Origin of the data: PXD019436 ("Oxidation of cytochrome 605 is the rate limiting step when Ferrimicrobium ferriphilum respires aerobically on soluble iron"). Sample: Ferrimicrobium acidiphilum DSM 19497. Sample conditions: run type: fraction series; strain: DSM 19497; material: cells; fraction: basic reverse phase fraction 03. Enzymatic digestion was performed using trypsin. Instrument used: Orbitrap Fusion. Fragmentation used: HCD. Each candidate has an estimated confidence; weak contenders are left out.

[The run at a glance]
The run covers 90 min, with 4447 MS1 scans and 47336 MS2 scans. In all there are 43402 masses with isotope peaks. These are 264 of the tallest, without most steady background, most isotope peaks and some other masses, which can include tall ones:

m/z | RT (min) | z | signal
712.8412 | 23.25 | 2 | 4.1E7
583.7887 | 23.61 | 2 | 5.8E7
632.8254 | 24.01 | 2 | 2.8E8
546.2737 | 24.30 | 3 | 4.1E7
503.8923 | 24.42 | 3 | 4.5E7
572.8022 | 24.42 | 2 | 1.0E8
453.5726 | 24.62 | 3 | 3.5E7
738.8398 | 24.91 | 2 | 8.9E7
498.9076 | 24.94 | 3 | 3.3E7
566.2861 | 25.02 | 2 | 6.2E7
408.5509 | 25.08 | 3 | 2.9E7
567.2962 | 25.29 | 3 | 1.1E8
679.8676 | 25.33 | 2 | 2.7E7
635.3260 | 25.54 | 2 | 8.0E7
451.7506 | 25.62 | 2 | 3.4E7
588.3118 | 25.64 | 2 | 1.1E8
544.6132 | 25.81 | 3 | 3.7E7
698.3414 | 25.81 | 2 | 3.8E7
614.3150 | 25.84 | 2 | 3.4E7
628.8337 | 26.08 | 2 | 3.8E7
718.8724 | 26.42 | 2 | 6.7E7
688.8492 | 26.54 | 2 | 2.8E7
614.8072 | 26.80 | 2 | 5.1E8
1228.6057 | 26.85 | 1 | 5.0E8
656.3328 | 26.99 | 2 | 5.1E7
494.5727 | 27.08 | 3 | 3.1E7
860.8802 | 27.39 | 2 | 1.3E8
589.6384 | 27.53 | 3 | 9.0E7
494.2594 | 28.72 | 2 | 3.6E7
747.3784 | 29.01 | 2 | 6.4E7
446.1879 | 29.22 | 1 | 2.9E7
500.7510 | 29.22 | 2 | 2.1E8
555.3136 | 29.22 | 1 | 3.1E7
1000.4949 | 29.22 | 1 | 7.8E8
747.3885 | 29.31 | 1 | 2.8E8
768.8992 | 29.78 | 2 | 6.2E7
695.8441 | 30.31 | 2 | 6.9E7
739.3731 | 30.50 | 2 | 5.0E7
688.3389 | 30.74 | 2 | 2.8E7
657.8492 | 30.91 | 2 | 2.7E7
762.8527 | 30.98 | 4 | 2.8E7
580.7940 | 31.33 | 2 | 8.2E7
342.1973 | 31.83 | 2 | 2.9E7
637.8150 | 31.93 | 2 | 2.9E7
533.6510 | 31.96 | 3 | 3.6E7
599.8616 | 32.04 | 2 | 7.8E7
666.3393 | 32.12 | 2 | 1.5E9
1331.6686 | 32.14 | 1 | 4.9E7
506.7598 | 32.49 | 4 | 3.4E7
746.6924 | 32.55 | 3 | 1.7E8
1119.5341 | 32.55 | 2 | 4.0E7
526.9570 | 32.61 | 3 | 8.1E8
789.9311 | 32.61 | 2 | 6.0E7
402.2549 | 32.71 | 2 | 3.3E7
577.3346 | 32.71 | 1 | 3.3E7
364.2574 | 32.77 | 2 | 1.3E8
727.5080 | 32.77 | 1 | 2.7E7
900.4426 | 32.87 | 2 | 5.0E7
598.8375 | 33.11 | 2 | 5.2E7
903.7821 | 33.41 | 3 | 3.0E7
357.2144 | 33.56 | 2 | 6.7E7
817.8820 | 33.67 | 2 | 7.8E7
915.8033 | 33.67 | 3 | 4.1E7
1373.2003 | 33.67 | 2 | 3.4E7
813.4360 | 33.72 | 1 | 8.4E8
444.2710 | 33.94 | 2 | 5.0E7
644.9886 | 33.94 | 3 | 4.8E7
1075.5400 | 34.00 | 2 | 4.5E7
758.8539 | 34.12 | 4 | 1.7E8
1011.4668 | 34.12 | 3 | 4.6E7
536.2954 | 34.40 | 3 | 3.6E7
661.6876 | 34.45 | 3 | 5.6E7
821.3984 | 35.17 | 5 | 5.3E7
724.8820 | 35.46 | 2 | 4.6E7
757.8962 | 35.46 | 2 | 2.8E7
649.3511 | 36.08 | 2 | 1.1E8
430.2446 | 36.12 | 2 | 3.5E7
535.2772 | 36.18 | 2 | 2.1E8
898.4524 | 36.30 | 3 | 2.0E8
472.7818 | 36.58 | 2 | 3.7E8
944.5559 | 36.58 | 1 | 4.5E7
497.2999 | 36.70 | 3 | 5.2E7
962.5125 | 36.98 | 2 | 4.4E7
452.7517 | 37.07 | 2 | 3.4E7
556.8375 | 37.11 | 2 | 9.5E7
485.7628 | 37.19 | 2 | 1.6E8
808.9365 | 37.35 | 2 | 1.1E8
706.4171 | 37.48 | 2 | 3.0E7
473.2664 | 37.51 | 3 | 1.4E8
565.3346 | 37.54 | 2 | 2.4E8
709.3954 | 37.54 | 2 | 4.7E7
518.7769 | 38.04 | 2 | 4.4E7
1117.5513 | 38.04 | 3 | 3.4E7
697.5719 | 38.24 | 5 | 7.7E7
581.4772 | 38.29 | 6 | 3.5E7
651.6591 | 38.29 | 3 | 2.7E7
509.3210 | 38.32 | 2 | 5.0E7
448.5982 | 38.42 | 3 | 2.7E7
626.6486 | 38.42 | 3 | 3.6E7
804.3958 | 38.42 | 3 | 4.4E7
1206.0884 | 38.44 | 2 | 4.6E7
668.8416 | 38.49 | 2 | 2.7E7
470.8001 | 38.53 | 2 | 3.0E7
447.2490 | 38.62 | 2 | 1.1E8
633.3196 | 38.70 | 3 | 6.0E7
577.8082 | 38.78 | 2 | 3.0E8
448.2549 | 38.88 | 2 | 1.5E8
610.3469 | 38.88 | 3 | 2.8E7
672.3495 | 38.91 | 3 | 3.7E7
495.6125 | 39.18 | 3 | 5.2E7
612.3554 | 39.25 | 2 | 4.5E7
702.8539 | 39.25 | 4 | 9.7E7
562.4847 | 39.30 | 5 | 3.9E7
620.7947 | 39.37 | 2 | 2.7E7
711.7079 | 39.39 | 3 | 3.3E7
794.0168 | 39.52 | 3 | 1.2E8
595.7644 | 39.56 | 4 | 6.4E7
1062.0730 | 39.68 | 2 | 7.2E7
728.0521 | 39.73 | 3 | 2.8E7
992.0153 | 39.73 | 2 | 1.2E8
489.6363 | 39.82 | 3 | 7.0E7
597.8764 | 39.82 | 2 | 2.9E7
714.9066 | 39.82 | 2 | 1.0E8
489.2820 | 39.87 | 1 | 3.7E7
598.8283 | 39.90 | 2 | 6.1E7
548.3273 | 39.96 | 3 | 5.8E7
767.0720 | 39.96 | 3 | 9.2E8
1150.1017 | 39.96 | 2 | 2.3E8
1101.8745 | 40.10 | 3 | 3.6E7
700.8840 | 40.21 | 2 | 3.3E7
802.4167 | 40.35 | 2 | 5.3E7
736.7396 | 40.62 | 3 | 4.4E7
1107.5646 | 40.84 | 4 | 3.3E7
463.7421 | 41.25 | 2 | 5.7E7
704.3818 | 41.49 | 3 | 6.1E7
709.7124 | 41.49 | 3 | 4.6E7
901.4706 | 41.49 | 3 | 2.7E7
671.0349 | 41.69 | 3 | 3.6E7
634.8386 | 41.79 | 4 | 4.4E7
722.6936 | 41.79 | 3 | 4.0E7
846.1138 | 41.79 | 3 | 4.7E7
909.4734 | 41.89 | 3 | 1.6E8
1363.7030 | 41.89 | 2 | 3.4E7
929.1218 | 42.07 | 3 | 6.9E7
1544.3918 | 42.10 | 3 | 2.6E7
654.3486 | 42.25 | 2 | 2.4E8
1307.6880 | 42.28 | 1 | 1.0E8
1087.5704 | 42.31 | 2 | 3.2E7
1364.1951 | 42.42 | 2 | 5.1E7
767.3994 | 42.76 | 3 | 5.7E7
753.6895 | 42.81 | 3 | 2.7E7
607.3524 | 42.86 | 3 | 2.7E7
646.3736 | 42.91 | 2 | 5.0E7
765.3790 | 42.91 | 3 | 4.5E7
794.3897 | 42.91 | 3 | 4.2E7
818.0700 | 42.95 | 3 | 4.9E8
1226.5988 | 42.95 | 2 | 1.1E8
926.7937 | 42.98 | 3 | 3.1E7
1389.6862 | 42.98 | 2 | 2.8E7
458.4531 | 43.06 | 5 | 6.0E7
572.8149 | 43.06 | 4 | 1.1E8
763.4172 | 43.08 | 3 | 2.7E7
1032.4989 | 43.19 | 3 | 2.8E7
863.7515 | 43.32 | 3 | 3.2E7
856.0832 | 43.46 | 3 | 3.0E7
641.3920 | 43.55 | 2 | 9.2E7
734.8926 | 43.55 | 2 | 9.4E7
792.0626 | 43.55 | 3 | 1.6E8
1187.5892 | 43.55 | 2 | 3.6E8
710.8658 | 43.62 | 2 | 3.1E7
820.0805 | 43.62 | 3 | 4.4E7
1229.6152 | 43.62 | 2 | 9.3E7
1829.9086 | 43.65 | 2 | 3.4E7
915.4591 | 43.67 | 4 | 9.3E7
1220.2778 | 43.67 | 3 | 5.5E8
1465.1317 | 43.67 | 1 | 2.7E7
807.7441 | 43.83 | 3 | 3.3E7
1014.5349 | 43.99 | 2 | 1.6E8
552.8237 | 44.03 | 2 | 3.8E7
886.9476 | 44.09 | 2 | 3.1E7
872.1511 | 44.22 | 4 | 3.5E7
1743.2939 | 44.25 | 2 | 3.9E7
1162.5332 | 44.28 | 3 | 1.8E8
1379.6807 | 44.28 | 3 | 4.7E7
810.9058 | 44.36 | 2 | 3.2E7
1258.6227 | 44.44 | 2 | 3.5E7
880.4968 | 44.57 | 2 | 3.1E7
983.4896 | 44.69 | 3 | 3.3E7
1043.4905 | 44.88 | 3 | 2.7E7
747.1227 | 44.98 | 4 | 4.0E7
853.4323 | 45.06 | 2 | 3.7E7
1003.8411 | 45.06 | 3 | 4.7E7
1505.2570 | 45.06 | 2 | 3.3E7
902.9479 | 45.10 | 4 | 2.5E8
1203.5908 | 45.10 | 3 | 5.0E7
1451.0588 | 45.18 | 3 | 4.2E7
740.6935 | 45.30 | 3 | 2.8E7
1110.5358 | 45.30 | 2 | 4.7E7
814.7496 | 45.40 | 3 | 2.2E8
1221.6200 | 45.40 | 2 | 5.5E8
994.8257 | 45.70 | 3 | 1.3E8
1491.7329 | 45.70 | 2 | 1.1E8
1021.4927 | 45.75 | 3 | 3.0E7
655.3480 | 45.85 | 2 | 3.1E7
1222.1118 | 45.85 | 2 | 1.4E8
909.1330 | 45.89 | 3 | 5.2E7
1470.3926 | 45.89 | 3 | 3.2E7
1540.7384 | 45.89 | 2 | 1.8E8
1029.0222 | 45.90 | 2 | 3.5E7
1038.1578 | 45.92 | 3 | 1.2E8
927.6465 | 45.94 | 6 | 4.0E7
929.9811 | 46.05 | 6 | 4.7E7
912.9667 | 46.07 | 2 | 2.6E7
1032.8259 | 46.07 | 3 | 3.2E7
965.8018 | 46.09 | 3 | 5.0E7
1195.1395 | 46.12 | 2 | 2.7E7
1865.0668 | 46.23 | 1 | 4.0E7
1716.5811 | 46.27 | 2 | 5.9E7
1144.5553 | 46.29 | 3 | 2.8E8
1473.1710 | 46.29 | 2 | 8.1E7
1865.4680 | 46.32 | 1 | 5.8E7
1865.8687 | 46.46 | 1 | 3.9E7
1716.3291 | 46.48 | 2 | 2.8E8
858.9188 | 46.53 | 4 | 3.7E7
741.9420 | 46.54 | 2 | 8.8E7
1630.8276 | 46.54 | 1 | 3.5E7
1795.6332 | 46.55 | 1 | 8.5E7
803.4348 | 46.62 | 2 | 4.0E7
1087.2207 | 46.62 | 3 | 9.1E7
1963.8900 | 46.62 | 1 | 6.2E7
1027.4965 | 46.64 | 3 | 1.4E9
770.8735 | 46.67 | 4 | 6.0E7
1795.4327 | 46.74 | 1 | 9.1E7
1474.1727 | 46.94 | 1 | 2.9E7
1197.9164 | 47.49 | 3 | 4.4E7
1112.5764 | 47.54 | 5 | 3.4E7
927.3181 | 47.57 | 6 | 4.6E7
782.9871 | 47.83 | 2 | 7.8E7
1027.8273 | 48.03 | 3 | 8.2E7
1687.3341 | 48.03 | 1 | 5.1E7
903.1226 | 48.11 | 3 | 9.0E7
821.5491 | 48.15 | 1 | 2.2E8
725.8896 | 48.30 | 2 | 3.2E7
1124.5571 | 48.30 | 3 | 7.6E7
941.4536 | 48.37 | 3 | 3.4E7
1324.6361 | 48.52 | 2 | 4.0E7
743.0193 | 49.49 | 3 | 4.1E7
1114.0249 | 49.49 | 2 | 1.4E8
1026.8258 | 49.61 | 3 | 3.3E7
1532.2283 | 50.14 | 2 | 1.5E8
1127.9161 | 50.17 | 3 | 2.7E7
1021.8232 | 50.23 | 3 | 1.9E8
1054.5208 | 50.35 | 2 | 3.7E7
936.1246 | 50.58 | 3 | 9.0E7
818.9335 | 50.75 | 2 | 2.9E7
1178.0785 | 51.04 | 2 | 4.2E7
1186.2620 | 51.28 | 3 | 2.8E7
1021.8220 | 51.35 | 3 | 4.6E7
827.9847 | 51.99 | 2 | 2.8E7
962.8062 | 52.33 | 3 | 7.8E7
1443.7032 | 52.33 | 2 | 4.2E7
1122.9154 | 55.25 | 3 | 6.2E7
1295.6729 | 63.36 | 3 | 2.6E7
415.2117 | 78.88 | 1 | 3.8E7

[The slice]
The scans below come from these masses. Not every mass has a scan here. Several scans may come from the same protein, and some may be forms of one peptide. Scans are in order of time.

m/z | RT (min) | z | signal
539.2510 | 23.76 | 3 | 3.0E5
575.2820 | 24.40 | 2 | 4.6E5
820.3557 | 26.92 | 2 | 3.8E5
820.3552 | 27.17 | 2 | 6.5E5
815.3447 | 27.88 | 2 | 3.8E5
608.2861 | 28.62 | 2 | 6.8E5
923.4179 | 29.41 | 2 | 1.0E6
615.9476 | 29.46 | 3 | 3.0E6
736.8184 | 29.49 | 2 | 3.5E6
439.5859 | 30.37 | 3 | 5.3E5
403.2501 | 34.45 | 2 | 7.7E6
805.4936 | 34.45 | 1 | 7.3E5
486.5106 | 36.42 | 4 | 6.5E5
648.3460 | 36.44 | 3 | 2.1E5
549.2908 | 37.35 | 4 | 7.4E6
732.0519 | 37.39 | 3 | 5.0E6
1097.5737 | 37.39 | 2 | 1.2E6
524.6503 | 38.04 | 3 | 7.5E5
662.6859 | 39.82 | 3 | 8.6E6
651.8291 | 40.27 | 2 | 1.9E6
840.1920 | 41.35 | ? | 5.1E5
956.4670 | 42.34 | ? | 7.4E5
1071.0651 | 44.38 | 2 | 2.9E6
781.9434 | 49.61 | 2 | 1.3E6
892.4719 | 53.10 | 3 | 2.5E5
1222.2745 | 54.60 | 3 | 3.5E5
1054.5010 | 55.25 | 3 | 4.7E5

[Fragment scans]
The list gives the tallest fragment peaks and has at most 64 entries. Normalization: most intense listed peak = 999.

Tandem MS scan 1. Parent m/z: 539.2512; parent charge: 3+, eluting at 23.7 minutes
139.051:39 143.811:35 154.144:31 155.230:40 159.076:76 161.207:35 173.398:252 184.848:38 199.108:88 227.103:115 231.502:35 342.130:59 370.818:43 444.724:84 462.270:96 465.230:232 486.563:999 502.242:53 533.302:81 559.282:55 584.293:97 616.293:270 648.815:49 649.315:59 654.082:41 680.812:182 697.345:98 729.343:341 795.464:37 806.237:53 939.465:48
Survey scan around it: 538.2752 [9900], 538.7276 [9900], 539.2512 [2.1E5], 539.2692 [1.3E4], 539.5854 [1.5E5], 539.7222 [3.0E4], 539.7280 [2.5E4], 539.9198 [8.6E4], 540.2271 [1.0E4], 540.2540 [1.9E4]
Sequences that fit:
1. SAPEDIDAM(+15.99)HASLSR, very strong
From: Cytochrome bc1 complex Rieske iron-sulfur subunit (aioB, A0A0D8FXA0)
Annotated peaks: y13+++ 486.563, y13++ 729.343, y11++ 616.293, y12++ 680.812, y13-CH4SO++ 697.345, y11-CH4SO++ 584.293, y4 462.270, y8++ 444.724, y5 533.302, b2 159.076, y12-CH4SO++ iso1 649.315, internal-PED 342.130, y9++ 502.242, y12-CH4SO++ 648.815, y9-CH4SO 939.465

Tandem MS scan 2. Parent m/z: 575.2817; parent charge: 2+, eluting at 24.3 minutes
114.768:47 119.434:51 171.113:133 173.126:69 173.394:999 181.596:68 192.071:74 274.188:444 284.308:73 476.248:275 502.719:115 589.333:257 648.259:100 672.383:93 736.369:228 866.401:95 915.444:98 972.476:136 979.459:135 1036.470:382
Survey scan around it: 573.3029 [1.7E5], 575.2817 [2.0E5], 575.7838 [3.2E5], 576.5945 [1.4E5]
Sequences that fit:
1. LGGGEM(+15.99)ISDVR, very strong
From: Cysteine desulfurase (sufS, A0A0D8FY97)
Annotated peaks: y2 274.188, y10 1036.470, y4 476.248, y5 589.333, y6 736.369, y10-CH4SO 972.476, y9 979.459, b2 171.113

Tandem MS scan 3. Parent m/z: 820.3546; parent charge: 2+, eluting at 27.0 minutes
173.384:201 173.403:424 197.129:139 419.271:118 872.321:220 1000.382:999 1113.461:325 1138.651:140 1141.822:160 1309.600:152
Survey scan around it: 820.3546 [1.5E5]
Sequences that fit:
1. AGDSPVIGAGN(+0.98)YC(+57.02)DSR, moderate
From: N(4)-(Beta-N-acetylglucosaminyl)-L-asparaginase (FEAC_28500, A0A0D8FQ55), if the peptide is right
Annotated peaks: y9 1000.382, y10 1113.461, y7 872.321, y12 1309.600, internal-PV 197.129

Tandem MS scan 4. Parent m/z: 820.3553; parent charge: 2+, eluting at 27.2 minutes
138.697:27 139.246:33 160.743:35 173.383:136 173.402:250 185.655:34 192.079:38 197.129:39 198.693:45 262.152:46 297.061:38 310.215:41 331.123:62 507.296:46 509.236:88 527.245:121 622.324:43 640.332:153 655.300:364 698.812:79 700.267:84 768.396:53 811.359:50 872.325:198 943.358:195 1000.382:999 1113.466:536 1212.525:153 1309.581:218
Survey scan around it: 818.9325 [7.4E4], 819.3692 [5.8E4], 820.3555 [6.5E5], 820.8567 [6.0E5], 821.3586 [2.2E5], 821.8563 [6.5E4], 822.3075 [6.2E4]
Sequences that fit:
1. AGDSPVIGAGN(+0.98)YC(+57.02)DSR, strong
From: N(4)-(Beta-N-acetylglucosaminyl)-L-asparaginase (FEAC_28500, A0A0D8FQ55)
Annotated peaks: y9 1000.382, y10 1113.466, y12++ 655.300, y12 1309.581, y7 872.325, y8 943.358, b7 640.332, y11 1212.525, b6 527.245, b6-H2O 509.236, y5 700.267, y13++ 698.812, b4 331.123, b9 768.396, p-H2O++ 811.359, y2 262.152, b7-H2O 622.324, internal-PVI 310.215, internal-PV 197.129

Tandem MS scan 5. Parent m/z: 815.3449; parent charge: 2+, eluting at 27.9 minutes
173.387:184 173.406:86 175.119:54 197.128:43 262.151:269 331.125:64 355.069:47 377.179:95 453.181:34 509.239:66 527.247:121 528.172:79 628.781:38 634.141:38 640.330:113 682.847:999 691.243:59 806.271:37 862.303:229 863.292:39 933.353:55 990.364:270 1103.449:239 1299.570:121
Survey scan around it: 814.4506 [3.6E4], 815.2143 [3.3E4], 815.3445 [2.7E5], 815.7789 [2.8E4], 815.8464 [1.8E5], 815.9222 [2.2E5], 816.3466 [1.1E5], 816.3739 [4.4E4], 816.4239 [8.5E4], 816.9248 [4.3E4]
Relative to scan 4, this peptide measures about 10.02 Da lighter. Recurring here: scan 4's b4, b6, b7 and y2. Moved by the same mass: scan 4's y7 to 862.303, y8 to 933.353, y9 to 990.364, y10 to 1103.449, y12 to 1299.570.
Sequences that fit:
1. AGDSPVIGAGNYC(+47.98)DSR, strong
From: N(4)-(Beta-N-acetylglucosaminyl)-L-asparaginase (FEAC_28500, A0A0D8FQ55)
Annotated peaks: y9 990.364, y2 262.151, y10 1103.449, y7 862.303, b6 527.247, y12 1299.570, b7 640.330, y3 377.179, y4 528.172, b6-H2O 509.239, b4 331.125, y5 691.243, y8 933.353, y1 175.119, internal-PV 197.128

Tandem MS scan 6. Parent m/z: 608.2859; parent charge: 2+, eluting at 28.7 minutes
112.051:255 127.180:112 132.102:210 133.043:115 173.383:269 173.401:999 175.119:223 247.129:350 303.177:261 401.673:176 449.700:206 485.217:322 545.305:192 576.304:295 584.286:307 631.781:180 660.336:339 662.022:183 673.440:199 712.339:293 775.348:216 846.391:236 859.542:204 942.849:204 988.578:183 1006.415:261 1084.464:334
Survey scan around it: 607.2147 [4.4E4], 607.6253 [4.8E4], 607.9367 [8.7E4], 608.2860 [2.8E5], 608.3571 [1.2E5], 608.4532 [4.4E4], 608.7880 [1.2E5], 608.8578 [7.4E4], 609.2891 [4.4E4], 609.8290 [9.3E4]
Sequences that fit:
1. FAHEVGAEGADL, very strong
From: N(4)-(Beta-N-acetylglucosaminyl)-L-asparaginase (FEAC_28500, A0A0D8FQ55)
Annotated peaks: y2 247.129, b11 1084.464, b4 485.217, b5 584.286, b7 712.339, y1 132.102, b9++ 449.700

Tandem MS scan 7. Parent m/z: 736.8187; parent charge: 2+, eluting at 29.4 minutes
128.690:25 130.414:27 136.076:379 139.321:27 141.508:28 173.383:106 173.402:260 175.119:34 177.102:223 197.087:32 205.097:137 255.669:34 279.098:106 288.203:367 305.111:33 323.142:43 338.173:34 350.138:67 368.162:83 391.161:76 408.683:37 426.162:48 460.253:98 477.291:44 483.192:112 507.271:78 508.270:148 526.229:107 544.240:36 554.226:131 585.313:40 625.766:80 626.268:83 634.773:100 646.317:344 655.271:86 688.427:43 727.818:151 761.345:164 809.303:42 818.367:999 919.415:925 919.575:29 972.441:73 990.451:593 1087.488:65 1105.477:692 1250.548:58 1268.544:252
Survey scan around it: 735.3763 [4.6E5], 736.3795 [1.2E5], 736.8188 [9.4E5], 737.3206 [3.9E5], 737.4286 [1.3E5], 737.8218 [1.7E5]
Sequences that fit:
1. GFYDATGDGQ(+0.98)GDIR, strong
From: maltose alpha-D-glucosyltransferase (treS, A0A0D8FYM6)
Annotated peaks: y8 818.367, y9 919.415, y11 1105.477, y10 990.451, imm. Y 136.076, y2 288.203, y6 646.317, y12 1268.544, a2 177.102, y7 761.345, p-H2O++ 727.818, b2 205.097, b5 554.226, b4 483.192, a5 526.229, internal-YD 279.098, y12++ 634.773, y4 460.253, b6 655.271, b3 368.162, y12-NH3++ 626.268, y12-H2O++ 625.766, y10-H2O 972.441, internal-YDA 350.138, y11-H2O++ 544.240, y1 175.119

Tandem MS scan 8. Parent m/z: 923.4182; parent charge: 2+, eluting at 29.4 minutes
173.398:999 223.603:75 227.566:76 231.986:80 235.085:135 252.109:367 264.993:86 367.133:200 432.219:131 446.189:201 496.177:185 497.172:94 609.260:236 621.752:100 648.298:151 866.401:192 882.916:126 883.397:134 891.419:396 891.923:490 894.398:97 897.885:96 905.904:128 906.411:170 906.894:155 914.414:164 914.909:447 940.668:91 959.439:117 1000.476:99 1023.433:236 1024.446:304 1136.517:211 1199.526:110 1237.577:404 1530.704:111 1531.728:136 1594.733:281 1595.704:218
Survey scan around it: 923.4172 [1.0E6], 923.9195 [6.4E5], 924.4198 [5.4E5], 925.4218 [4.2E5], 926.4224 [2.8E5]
Sequences that fit:
1. NHDELTLEM(+15.99)VTDQER, very strong
From: maltose alpha-D-glucosyltransferase (treS, A0A0D8FYM6)
Annotated peaks: p-CH4SO++ iso1 891.923, p-NH3++ 914.909, y10 1237.577, p-CH4SO++ 891.419, b2 252.109, y13 1594.733, b5 609.260, y8 1023.433, y9 1136.517, b3 367.133, y14++ 866.401, b4 496.177, p-H2O++ 914.414, y5 648.298, b2-NH3 235.085, y3 432.219, y8-CH4SO 959.439, y7 894.398

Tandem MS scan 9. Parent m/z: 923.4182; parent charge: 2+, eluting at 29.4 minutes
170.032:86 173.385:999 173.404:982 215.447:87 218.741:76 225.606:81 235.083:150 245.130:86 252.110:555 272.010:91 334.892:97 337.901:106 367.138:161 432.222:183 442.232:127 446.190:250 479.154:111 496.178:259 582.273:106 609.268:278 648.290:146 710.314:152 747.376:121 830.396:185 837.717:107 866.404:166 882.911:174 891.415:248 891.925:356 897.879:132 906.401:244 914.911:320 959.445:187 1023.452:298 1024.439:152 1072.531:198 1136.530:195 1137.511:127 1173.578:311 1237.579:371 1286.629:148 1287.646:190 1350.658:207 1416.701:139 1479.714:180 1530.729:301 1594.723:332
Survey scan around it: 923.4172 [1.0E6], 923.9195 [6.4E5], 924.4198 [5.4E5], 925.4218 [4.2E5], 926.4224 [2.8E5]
Same precursor as scan 8 and at about the same time. Shared peaks include that scan's b5, y3, y5, y8, y9, y10, y13 and y14++.
Sequences that fit:
1. NHDELTLEM(+15.99)VTDQER, very strong
From: maltose alpha-D-glucosyltransferase (treS, A0A0D8FYM6)
Annotated peaks: b2 252.110, y10 1237.579, y13 1594.723, p-NH3++ 914.911, y10-CH4SO 1173.578, y13-CH4SO 1530.729, y8 1023.452, b5 609.268, b4 496.178, y11 1350.658, y9-CH4SO 1072.531, y9 1136.530, y8-CH4SO 959.445, y3 432.222, y12 1479.714, y14++ 866.404, b3 367.138, b6 710.314, b2-NH3 235.083, y5 648.290, y6 747.376, b4-NH3 479.154

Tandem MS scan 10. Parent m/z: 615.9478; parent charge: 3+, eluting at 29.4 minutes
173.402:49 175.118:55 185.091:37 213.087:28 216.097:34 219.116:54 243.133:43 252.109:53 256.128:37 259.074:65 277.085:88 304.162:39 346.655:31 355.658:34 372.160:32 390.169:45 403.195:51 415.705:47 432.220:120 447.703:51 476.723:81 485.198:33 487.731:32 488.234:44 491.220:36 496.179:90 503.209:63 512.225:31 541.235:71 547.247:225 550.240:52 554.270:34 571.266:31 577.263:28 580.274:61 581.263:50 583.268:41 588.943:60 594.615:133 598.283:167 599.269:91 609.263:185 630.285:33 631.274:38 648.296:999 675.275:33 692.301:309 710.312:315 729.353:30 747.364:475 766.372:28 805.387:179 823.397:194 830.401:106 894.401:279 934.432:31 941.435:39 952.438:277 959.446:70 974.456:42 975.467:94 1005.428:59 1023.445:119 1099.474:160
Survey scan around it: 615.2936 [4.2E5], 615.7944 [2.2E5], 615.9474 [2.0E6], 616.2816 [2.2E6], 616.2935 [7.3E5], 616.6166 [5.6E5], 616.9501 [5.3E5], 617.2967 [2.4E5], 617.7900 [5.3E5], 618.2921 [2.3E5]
Same neutral mass as scan 8, in a different charge state and at about the same time. Recurring here: scan 8's b2, b4, b5, y3, y5, y7 and y8.
Sequences that fit:
1. NHDELTLEM(+15.99)VTDQER, very strong
From: maltose alpha-D-glucosyltransferase (treS, A0A0D8FYM6)
Annotated peaks: y5 648.296, y6 747.364, b6 710.312, b6-H2O 692.301, y7 894.401, b8 952.438, y4 547.247, b7 823.397, b5 609.263, b7-H2O 805.387, b9 1099.474, p-CH4SO+++ 594.615, y3 432.220, y8 1023.445, y7-CH4SO 830.401, b4 496.179, internal-EM(+15.99) 277.085, b8++ 476.723, b9-H2O++ 541.235, y8-CH4SO 959.446, internal-EM(+15.99)-H2O 259.074, y8-H2O 1005.428, y1 175.118, b2 252.109, b9++ 550.240, y7++ 447.703, b7-H2O++ 403.195, y7-CH4SO++ 415.705, internal-LEM(+15.99) 390.169, internal-EL 243.133, y2 304.162, y5-NH3 631.274, internal-TLEM(+15.99) 491.220, b6++ 355.658, y5-H2O 630.285, internal-LEM(+15.99)-H2O 372.160, b6-H2O++ 346.655, y8++ 512.225, b8-H2O 934.432, y6-H2O 729.353

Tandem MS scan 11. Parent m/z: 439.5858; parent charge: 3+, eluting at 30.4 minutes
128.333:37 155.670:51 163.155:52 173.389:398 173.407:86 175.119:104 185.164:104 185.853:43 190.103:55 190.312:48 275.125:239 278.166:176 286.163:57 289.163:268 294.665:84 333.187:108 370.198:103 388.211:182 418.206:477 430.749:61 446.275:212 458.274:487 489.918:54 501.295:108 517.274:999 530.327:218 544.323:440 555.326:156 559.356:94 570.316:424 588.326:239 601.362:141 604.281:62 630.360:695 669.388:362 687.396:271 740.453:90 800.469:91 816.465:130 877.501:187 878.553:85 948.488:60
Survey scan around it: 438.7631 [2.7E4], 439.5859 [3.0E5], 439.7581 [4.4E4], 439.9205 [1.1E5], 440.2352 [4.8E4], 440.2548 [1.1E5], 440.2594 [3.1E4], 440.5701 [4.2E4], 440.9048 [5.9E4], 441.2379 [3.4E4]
Sequences that fit:
1. HHILSVLVENR, very strong
From: Acetolactate synthase small subunit (ilvH, A0A0D8FWZ6)
Annotated peaks: y4 517.274, y5 630.360, y3 418.206, b5-H2O 570.316, b6-H2O 669.388, b6 687.396, y2 289.163, b2 275.125, b5 588.326, b3 388.211, y7 816.465, b4 501.295, y1 175.119, b3-H2O 370.198, b5++ 294.665

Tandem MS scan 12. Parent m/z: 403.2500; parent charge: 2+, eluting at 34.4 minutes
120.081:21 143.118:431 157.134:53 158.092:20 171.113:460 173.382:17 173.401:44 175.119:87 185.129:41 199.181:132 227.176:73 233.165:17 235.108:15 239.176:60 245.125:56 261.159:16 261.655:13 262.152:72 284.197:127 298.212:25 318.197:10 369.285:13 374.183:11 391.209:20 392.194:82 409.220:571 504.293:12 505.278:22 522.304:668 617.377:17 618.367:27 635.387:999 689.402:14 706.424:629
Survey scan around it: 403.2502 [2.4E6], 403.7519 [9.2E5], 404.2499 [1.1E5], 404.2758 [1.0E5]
Sequences that fit:
1. VALLFSR, very strong
From: Acetolactate synthase small subunit (ilvH, A0A0D8FWZ6)
Annotated peaks: y5 635.387, y4 522.304, y6 706.424, y3 409.220, b2 171.113, a2 143.118, internal-LL-CO 199.181, b3 284.197, y1 175.119, y3-NH3 392.194, internal-LL 227.176, y2 262.152, y2-NH3 245.125, internal-AL-CO 157.134, internal-AL 185.129, y5-NH3 618.367, internal-ALL 298.212, y4-NH3 505.278, imm. F 120.081, y3-H2O 391.209, y1-NH3 158.092, y5-H2O 617.377, internal-LF-CO 233.165, internal-LF 261.159, internal-FS 235.108, y6-NH3 689.402, y4++ 261.655, y4-H2O 504.293, y5++ 318.197

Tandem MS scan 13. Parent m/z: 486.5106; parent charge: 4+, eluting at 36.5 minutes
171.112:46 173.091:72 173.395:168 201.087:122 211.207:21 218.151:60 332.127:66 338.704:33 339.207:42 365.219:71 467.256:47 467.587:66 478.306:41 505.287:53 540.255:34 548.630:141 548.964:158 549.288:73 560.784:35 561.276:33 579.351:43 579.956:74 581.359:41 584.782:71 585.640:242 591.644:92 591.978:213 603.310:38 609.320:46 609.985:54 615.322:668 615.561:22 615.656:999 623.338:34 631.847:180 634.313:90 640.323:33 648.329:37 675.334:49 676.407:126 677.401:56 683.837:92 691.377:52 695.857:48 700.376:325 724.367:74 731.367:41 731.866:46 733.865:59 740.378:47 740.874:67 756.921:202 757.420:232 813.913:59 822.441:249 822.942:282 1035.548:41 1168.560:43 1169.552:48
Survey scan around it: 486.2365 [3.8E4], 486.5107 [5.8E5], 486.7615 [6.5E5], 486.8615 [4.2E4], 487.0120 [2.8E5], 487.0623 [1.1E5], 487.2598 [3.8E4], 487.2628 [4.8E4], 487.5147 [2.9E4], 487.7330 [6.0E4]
Sequences that fit:
1. VAEMLHDRPAFPTLFAK, very strong
From: Ureidoglycolate lyase (FEAC_00460, A0A0D8FY25)
Annotated peaks: y16+++ iso1 615.656, y16+++ 615.322, y12++ 700.376, y14++ iso1 822.942, y14++ 822.441, y13++ iso1 757.420, y13++ 756.921, y11++ 631.847, y14+++ iso1 548.964, y14+++ 548.630, y6 676.407, internal-AE 201.087, y15+++ 591.644, b11++ 634.313, b13-H2O++ 724.367, internal-AE-CO 173.091, y3 365.219, internal-AEM 332.127, y12+++ iso1 467.587, y2 218.151, y12-H2O++ 691.377, y12+++ 467.256, b2 171.112, y5 579.351, y4 478.306, b10++ 560.784, y11-NH3++ 623.338, y6++ 338.704

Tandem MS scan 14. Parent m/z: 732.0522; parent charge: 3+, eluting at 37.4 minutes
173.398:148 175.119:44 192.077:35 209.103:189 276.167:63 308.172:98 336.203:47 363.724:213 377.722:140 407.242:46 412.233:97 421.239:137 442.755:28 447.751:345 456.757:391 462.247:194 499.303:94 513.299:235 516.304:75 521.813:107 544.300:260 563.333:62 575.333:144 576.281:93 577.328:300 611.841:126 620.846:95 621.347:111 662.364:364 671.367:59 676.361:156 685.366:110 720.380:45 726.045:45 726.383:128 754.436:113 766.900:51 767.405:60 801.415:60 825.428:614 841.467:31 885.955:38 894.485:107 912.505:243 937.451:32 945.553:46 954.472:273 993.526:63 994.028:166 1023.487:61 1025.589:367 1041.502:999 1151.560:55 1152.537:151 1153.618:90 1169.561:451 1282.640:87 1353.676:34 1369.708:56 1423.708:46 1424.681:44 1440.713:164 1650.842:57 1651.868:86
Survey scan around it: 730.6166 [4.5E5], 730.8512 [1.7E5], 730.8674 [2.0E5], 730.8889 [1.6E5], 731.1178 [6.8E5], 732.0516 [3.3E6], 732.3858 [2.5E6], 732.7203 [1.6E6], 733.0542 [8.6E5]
Sequences that fit:
1. AHVVHPISALQSEYSLWTR, very strong
From: General stress protein 69 (yhdN3, A0A0D8FR33)
Annotated peaks: y8 1041.502, y6 825.428, y9 1169.561, b9++ 456.757, b10 1025.589, y5 662.364, b9-H2O++ 447.751, b11++ 577.328, y7 954.472, b5 544.300, b9 912.505, b10++ 513.299, y3 462.247, b2 209.103, y12 1440.713, b13-H2O++ 676.361, y9-NH3 1152.537, y4 575.333, b7++ 377.722, b8++ 421.239, p-NH3+++ 726.383, b12-H2O++ 611.841, b7 754.436, b12++ iso1 621.347, b13++ 685.366, b9-H2O 894.485, b3 308.172, b8-H2O++ 412.233, b12++ 620.846, y9-H2O++ 576.281, y10 1282.640, a5 516.304, y2 276.167, y17++ 993.526, y8-H2O 1023.487, b14++ iso1 767.405, b15-H2O++ 801.415, y14 1650.842, y9-H2O 1151.560, b14++ 766.900, internal-HVV 336.203, b4 407.242, p-H2O+++ 726.045, y1 175.119, y15-NH3++ 885.955, y11 1353.676, y7-NH3 937.451, b8 841.467

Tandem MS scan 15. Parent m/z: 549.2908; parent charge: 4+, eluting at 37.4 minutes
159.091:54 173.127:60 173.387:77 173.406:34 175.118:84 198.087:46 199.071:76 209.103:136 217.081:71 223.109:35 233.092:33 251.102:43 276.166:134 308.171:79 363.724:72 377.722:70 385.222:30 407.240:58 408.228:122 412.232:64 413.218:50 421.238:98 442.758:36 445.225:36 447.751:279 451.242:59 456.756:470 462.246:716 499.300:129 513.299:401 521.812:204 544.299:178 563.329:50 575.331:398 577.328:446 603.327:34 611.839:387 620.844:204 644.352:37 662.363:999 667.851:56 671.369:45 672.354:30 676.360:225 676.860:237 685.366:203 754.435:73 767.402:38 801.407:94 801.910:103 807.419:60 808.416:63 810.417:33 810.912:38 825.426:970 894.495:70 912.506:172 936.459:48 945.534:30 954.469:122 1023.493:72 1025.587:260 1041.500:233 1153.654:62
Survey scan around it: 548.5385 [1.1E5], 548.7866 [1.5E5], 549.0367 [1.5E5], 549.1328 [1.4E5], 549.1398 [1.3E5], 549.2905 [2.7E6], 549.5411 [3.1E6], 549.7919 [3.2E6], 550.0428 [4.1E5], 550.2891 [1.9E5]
Same neutral mass as scan 14, in a different charge state and at about the same time. Recurring here: scan 14's y1, y2, y3, y4, y5, y6, y7 and y8.
Sequences that fit:
1. AHVVHPISALQSEYSLWTR, very strong
From: General stress protein 69 (yhdN3, A0A0D8FR33)
Annotated peaks: y5 662.363, y6 825.426, y3 462.246, b9++ 456.756, b11++ 577.328, b10++ 513.299, y4 575.331, b12-H2O++ 611.839, b9-H2O++ 447.751, b10 1025.587, b13-H2O++ iso1 676.860, y8 1041.500, b13-H2O++ 676.360, b12++ 620.844, b13++ 685.366, b5 544.299, b9 912.506, b2 209.103, y2 276.166, y7 954.469, b15-H2O++ iso1 801.910, b8++ 421.238, b15-H2O++ 801.407, y1 175.118, b3 308.171, internal-SE-H2O 199.071, b7 754.435, y8-H2O 1023.493, internal-SE 217.081, b7++ 377.722, b9-H2O 894.495, b8-H2O++ 412.232, y6-H2O iso1 808.416, b11 1153.654, y6-H2O 807.419, b4 407.240, imm. W 159.091, y6++ 413.218, y7-H2O 936.459, internal-YS 251.102, b15++ iso1 810.912, y5-H2O 644.352, y3-NH3 445.225, internal-YS-CO 223.109, b15++ 810.417, internal-YS-H2O 233.092, b11+++ 385.222

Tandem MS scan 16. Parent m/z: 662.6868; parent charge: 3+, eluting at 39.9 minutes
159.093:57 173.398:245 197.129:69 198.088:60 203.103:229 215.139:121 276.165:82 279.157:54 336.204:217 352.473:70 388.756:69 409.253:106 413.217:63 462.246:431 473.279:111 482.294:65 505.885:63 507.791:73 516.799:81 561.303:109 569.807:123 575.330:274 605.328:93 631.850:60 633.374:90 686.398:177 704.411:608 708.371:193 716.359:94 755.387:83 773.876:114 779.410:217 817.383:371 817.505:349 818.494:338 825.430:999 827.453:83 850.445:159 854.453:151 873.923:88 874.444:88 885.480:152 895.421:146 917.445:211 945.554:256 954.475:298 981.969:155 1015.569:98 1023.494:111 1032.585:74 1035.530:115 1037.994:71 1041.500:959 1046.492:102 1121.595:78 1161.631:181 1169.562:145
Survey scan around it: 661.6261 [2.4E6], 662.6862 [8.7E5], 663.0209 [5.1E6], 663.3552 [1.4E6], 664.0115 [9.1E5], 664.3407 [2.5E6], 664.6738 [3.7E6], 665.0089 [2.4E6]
Compared with scan 15, the neutral mass is about 208.10 Da lighter. The peaks in common include that scan's y2, y3, y4, y6, y6++, y7 and y8. Moved by the same mass, divided by the ion's charge: that scan's b5 to 336.204 (b3 here), b9 to 704.411 (b7 here), b10 to 817.505 (b8 here), b10++ to 409.253 (b8++ here), b11 to 945.554 (b9 here).
Sequences that fit:
1. VVHPISALQSEYSLWTR, very strong
From: General stress protein 69 (yhdN3, A0A0D8FR33)
Annotated peaks: y6 825.430, y8 1041.500, b7 704.411, y3 462.246, b8 817.505, y7 954.475, y4 575.330, b9 945.554, b3 336.204, b11 1161.631, b7-H2O 686.398, y9 1169.562, b9++ 473.279, y8-H2O 1023.494, b8++ 409.253, b10-NH3 1015.569, b6 633.374, y2 276.165, b10++ 516.799, b10 1032.585, b10-H2O++ 507.791, y6++ 413.217, imm. W 159.093

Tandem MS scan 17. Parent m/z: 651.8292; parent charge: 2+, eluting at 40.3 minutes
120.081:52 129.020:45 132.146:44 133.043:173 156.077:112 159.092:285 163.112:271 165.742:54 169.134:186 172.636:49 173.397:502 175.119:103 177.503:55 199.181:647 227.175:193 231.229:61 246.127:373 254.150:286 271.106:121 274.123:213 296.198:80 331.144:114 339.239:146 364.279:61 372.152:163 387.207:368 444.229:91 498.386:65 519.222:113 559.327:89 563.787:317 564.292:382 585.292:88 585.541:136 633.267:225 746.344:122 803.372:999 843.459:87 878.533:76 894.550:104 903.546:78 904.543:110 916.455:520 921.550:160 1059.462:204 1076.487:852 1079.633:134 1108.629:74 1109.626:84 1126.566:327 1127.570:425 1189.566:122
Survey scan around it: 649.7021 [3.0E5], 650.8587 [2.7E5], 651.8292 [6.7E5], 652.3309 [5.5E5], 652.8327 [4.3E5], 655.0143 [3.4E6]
Sequences that fit:
1. IIC(+57.02)LGLNFTDH, very strong
From: Ureidoglycolate lyase (FEAC_00460, A0A0D8FY25)
Annotated peaks: y7 803.372, y9 1076.487, a2 199.181, y8 916.455, internal-IC(+57.02)-CO 246.127, b3 387.207, y5 633.267, internal-IC(+57.02) 274.123, y9-NH3 1059.462, b2 227.175, imm. C(cam) 133.043, y3 372.152, y10 1189.566, y6 746.344, y2 271.106, internal-C(+57.02)LG 331.144, y4 519.222, y1 156.077, internal-IC(+57.02)LG 444.229, imm. F 120.081

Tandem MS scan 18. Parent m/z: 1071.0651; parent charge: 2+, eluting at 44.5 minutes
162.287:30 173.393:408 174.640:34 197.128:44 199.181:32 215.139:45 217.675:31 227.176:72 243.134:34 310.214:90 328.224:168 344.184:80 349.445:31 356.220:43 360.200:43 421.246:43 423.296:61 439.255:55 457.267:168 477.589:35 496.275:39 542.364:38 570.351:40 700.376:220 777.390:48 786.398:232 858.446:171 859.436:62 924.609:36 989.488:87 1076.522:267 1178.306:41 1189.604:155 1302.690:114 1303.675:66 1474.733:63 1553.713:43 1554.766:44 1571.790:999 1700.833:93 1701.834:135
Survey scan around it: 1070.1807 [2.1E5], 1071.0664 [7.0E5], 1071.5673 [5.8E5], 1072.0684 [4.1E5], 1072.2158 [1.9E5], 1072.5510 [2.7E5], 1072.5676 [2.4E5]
Sequences that fit:
1. ILTLEPGDLLSMGTPSGVGAGR, very strong
From: Ureidoglycolate lyase (FEAC_00460, A0A0D8FY25)
Annotated peaks: y17 1571.790, y12 1076.522, y17++ 786.398, y8 700.376, y10 858.446, b3 328.224, internal-LTLE 457.267, y13 1189.604, y18 iso1 1701.834, y14 1302.690, y18 1700.833, b3-H2O 310.214, y11 989.488, internal-TLE 344.184, b2 227.176, y16 1474.733, b4-H2O 423.296, y17-H2O++ 777.390, internal-LT 215.139, internal-LT-H2O 197.128, y17-NH3 1554.766, y4 360.200, b5 570.351, internal-PGDLL 496.275, internal-LE 243.134, a2 199.181

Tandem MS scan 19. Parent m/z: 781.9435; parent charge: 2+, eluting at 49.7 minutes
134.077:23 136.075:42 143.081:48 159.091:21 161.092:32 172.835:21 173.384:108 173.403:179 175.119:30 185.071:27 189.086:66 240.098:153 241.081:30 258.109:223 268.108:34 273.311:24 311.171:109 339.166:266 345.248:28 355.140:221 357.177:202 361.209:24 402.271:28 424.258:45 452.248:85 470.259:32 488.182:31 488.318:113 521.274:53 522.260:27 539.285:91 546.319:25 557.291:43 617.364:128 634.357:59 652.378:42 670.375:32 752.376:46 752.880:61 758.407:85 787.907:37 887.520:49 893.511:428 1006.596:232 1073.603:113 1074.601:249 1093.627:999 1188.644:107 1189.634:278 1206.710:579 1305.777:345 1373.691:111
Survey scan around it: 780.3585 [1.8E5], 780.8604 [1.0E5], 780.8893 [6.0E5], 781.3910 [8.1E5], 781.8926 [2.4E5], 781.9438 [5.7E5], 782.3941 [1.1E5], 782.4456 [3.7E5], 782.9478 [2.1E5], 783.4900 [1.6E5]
Sequences that fit:
1. EQVISLLYESLLR, very strong
From: Transcription antitermination protein NusB (nusB, A0A0D8FU72)
Annotated peaks: y9 1093.627, y10 1206.710, y7 893.511, y11 1305.777, b3-H2O 339.166, y8 1006.596, b2 258.109, b3 357.177, b2-H2O 240.098, y5 617.364, y4 488.318, b5-H2O 539.285, b4-H2O 452.248, b5 557.291, imm. Y 136.075, b4 470.259, b6 670.375, b2-NH3 241.081, y1 175.119

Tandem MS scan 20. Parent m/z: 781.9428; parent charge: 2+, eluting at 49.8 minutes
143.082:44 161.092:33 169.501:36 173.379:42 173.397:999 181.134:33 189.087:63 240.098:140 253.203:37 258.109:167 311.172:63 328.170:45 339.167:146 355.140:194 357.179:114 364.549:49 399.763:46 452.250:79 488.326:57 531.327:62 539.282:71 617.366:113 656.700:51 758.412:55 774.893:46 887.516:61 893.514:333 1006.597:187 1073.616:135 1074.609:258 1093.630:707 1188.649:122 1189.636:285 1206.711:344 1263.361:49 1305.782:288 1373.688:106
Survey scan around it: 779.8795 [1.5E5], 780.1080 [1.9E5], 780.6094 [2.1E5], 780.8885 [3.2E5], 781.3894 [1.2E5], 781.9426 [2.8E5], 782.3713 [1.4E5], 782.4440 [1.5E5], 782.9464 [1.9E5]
Same precursor as scan 19 and at about the same time. Shared peaks include scan 19's b3, y4, y5, y7, y8, y9, y10 and y11.
Sequences that fit:
1. EQVISLLYESLLR, very strong
From: Transcription antitermination protein NusB (nusB, A0A0D8FU72)
Annotated peaks: y9 1093.630, y10 1206.711, y7 893.514, y11 1305.782, y8 1006.597, b2 258.109, b3-H2O 339.167, b2-H2O 240.098, b3 357.179, y5 617.366, b4-H2O 452.250, b5-H2O 539.282, y4 488.326

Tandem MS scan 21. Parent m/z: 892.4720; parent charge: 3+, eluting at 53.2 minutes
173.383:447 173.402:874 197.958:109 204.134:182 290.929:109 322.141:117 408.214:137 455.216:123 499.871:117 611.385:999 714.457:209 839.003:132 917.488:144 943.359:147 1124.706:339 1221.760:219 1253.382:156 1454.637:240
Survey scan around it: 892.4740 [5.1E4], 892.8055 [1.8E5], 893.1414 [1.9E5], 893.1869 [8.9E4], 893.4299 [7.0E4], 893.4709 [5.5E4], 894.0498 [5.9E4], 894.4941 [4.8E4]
Sequences that fit:
1. FSGMTLYAEPLDEPPVTLVGQLIGK, weak
From: Ribosome maturation factor RimM (rimM, A0A0D8FYE4), if the peptide is right
Annotated peaks: y12++ 611.385, y11 1124.706, b13 1454.637, y12 1221.760, y7 714.457, y2 204.134, internal-EPLD 455.216

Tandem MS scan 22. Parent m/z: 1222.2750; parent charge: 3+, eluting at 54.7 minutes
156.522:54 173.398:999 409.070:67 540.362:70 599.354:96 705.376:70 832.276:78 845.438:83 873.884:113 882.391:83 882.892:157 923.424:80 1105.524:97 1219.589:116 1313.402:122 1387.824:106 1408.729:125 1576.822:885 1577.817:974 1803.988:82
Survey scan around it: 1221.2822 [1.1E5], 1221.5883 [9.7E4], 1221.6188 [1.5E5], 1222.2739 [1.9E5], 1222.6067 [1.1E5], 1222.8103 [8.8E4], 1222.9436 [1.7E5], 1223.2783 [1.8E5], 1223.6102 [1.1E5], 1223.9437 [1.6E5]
Sequences that fit:
1. HAVYSAMMTLLDEGDEVLIPAPYWVTYPEVVR, weak
From: Aminotransferase (FEAC_05990, A0A0D8FWK7), if the peptide is right
Annotated peaks: y13 iso1 1577.817, y13 1576.822, b16++ iso1 882.892, y11 1408.729, b10 1105.524, y5 599.354, b16++ 882.391

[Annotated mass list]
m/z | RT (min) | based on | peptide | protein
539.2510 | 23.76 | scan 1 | SAPEDIDAM(+15.99)HASLSR | aioB
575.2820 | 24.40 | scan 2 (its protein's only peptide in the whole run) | LGGGEM(+15.99)ISDVR | sufS (rests on one peptide)
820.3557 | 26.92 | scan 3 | AGDSPVIGAGN(+0.98)YC(+57.02)DSR (uncertain) | N(4)-(Beta-N-acetylglucosaminyl)-L-asparaginase (A0A0D8FQ55), if the peptide is right
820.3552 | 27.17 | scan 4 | AGDSPVIGAGN(+0.98)YC(+57.02)DSR | N(4)-(Beta-N-acetylglucosaminyl)-L-asparaginase (A0A0D8FQ55)
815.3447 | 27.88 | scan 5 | AGDSPVIGAGNYC(+47.98)DSR | N(4)-(Beta-N-acetylglucosaminyl)-L-asparaginase (A0A0D8FQ55)
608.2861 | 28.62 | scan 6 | FAHEVGAEGADL | N(4)-(Beta-N-acetylglucosaminyl)-L-asparaginase (A0A0D8FQ55)
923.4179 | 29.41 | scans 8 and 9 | NHDELTLEM(+15.99)VTDQER | treS
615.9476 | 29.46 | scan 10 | NHDELTLEM(+15.99)VTDQER | treS
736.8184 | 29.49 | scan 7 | GFYDATGDGQ(+0.98)GDIR | treS
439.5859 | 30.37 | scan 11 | HHILSVLVENR | ilvH
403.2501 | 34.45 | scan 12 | VALLFSR | ilvH
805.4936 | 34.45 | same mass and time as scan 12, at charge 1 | VALLFSR | ilvH
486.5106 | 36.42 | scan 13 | VAEMLHDRPAFPTLFAK | Ureidoglycolate lyase (A0A0D8FY25)
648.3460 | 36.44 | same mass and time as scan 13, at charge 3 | VAEMLHDRPAFPTLFAK | Ureidoglycolate lyase (A0A0D8FY25)
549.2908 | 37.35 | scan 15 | AHVVHPISALQSEYSLWTR | yhdN3
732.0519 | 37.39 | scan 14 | AHVVHPISALQSEYSLWTR | yhdN3
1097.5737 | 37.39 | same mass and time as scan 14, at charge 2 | AHVVHPISALQSEYSLWTR | yhdN3
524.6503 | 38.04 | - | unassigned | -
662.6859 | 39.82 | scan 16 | VVHPISALQSEYSLWTR | yhdN3
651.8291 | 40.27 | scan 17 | IIC(+57.02)LGLNFTDH | Ureidoglycolate lyase (A0A0D8FY25)
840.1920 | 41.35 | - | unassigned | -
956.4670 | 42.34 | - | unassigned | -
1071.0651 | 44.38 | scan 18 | ILTLEPGDLLSMGTPSGVGAGR | Ureidoglycolate lyase (A0A0D8FY25)
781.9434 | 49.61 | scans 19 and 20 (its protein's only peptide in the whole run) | EQVISLLYESLLR | nusB (rests on one peptide)
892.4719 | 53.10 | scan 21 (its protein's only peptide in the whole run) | FSGMTLYAEPLDEPPVTLVGQLIGK (uncertain) | rimM, if the peptide is right (rests on one peptide)
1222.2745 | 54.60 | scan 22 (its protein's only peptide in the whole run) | HAVYSAMMTLLDEGDEVLIPAPYWVTYPEVVR (uncertain) | Aminotransferase (A0A0D8FWK7), if the peptide is right (rests on one peptide)
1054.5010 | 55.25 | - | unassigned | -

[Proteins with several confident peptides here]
- Scans 4, 5 and 6: 2 peptides of N(4)-(Beta-N-acetylglucosaminyl)-L-asparaginase (FEAC_28500, A0A0D8FQ55). These scans cover residues 106-117 and 187-202 of its 301 residues. Scan 3 may belong here too.
- Scans 7, 8, 9 and 10: 2 peptides of maltose alpha-D-glucosyltransferase (treS, A0A0D8FYM6). These scans cover residues 30-43 and 318-332 of its 557 residues.
- Scans 11 and 12: 2 peptides of Acetolactate synthase small subunit (ilvH, A0A0D8FWZ6). These scans cover residues 22-32 and 39-45 of its 190 residues.
- Scans 13, 17 and 18: 3 peptides of Ureidoglycolate lyase (FEAC_00460, A0A0D8FY25). These scans cover residues 70-97 and 226-247 of its 281 residues.
- Scans 14, 15 and 16: 2 peptides of General stress protein 69 (yhdN3, A0A0D8FR33). These scans cover residues 164-182 of its 326 residues.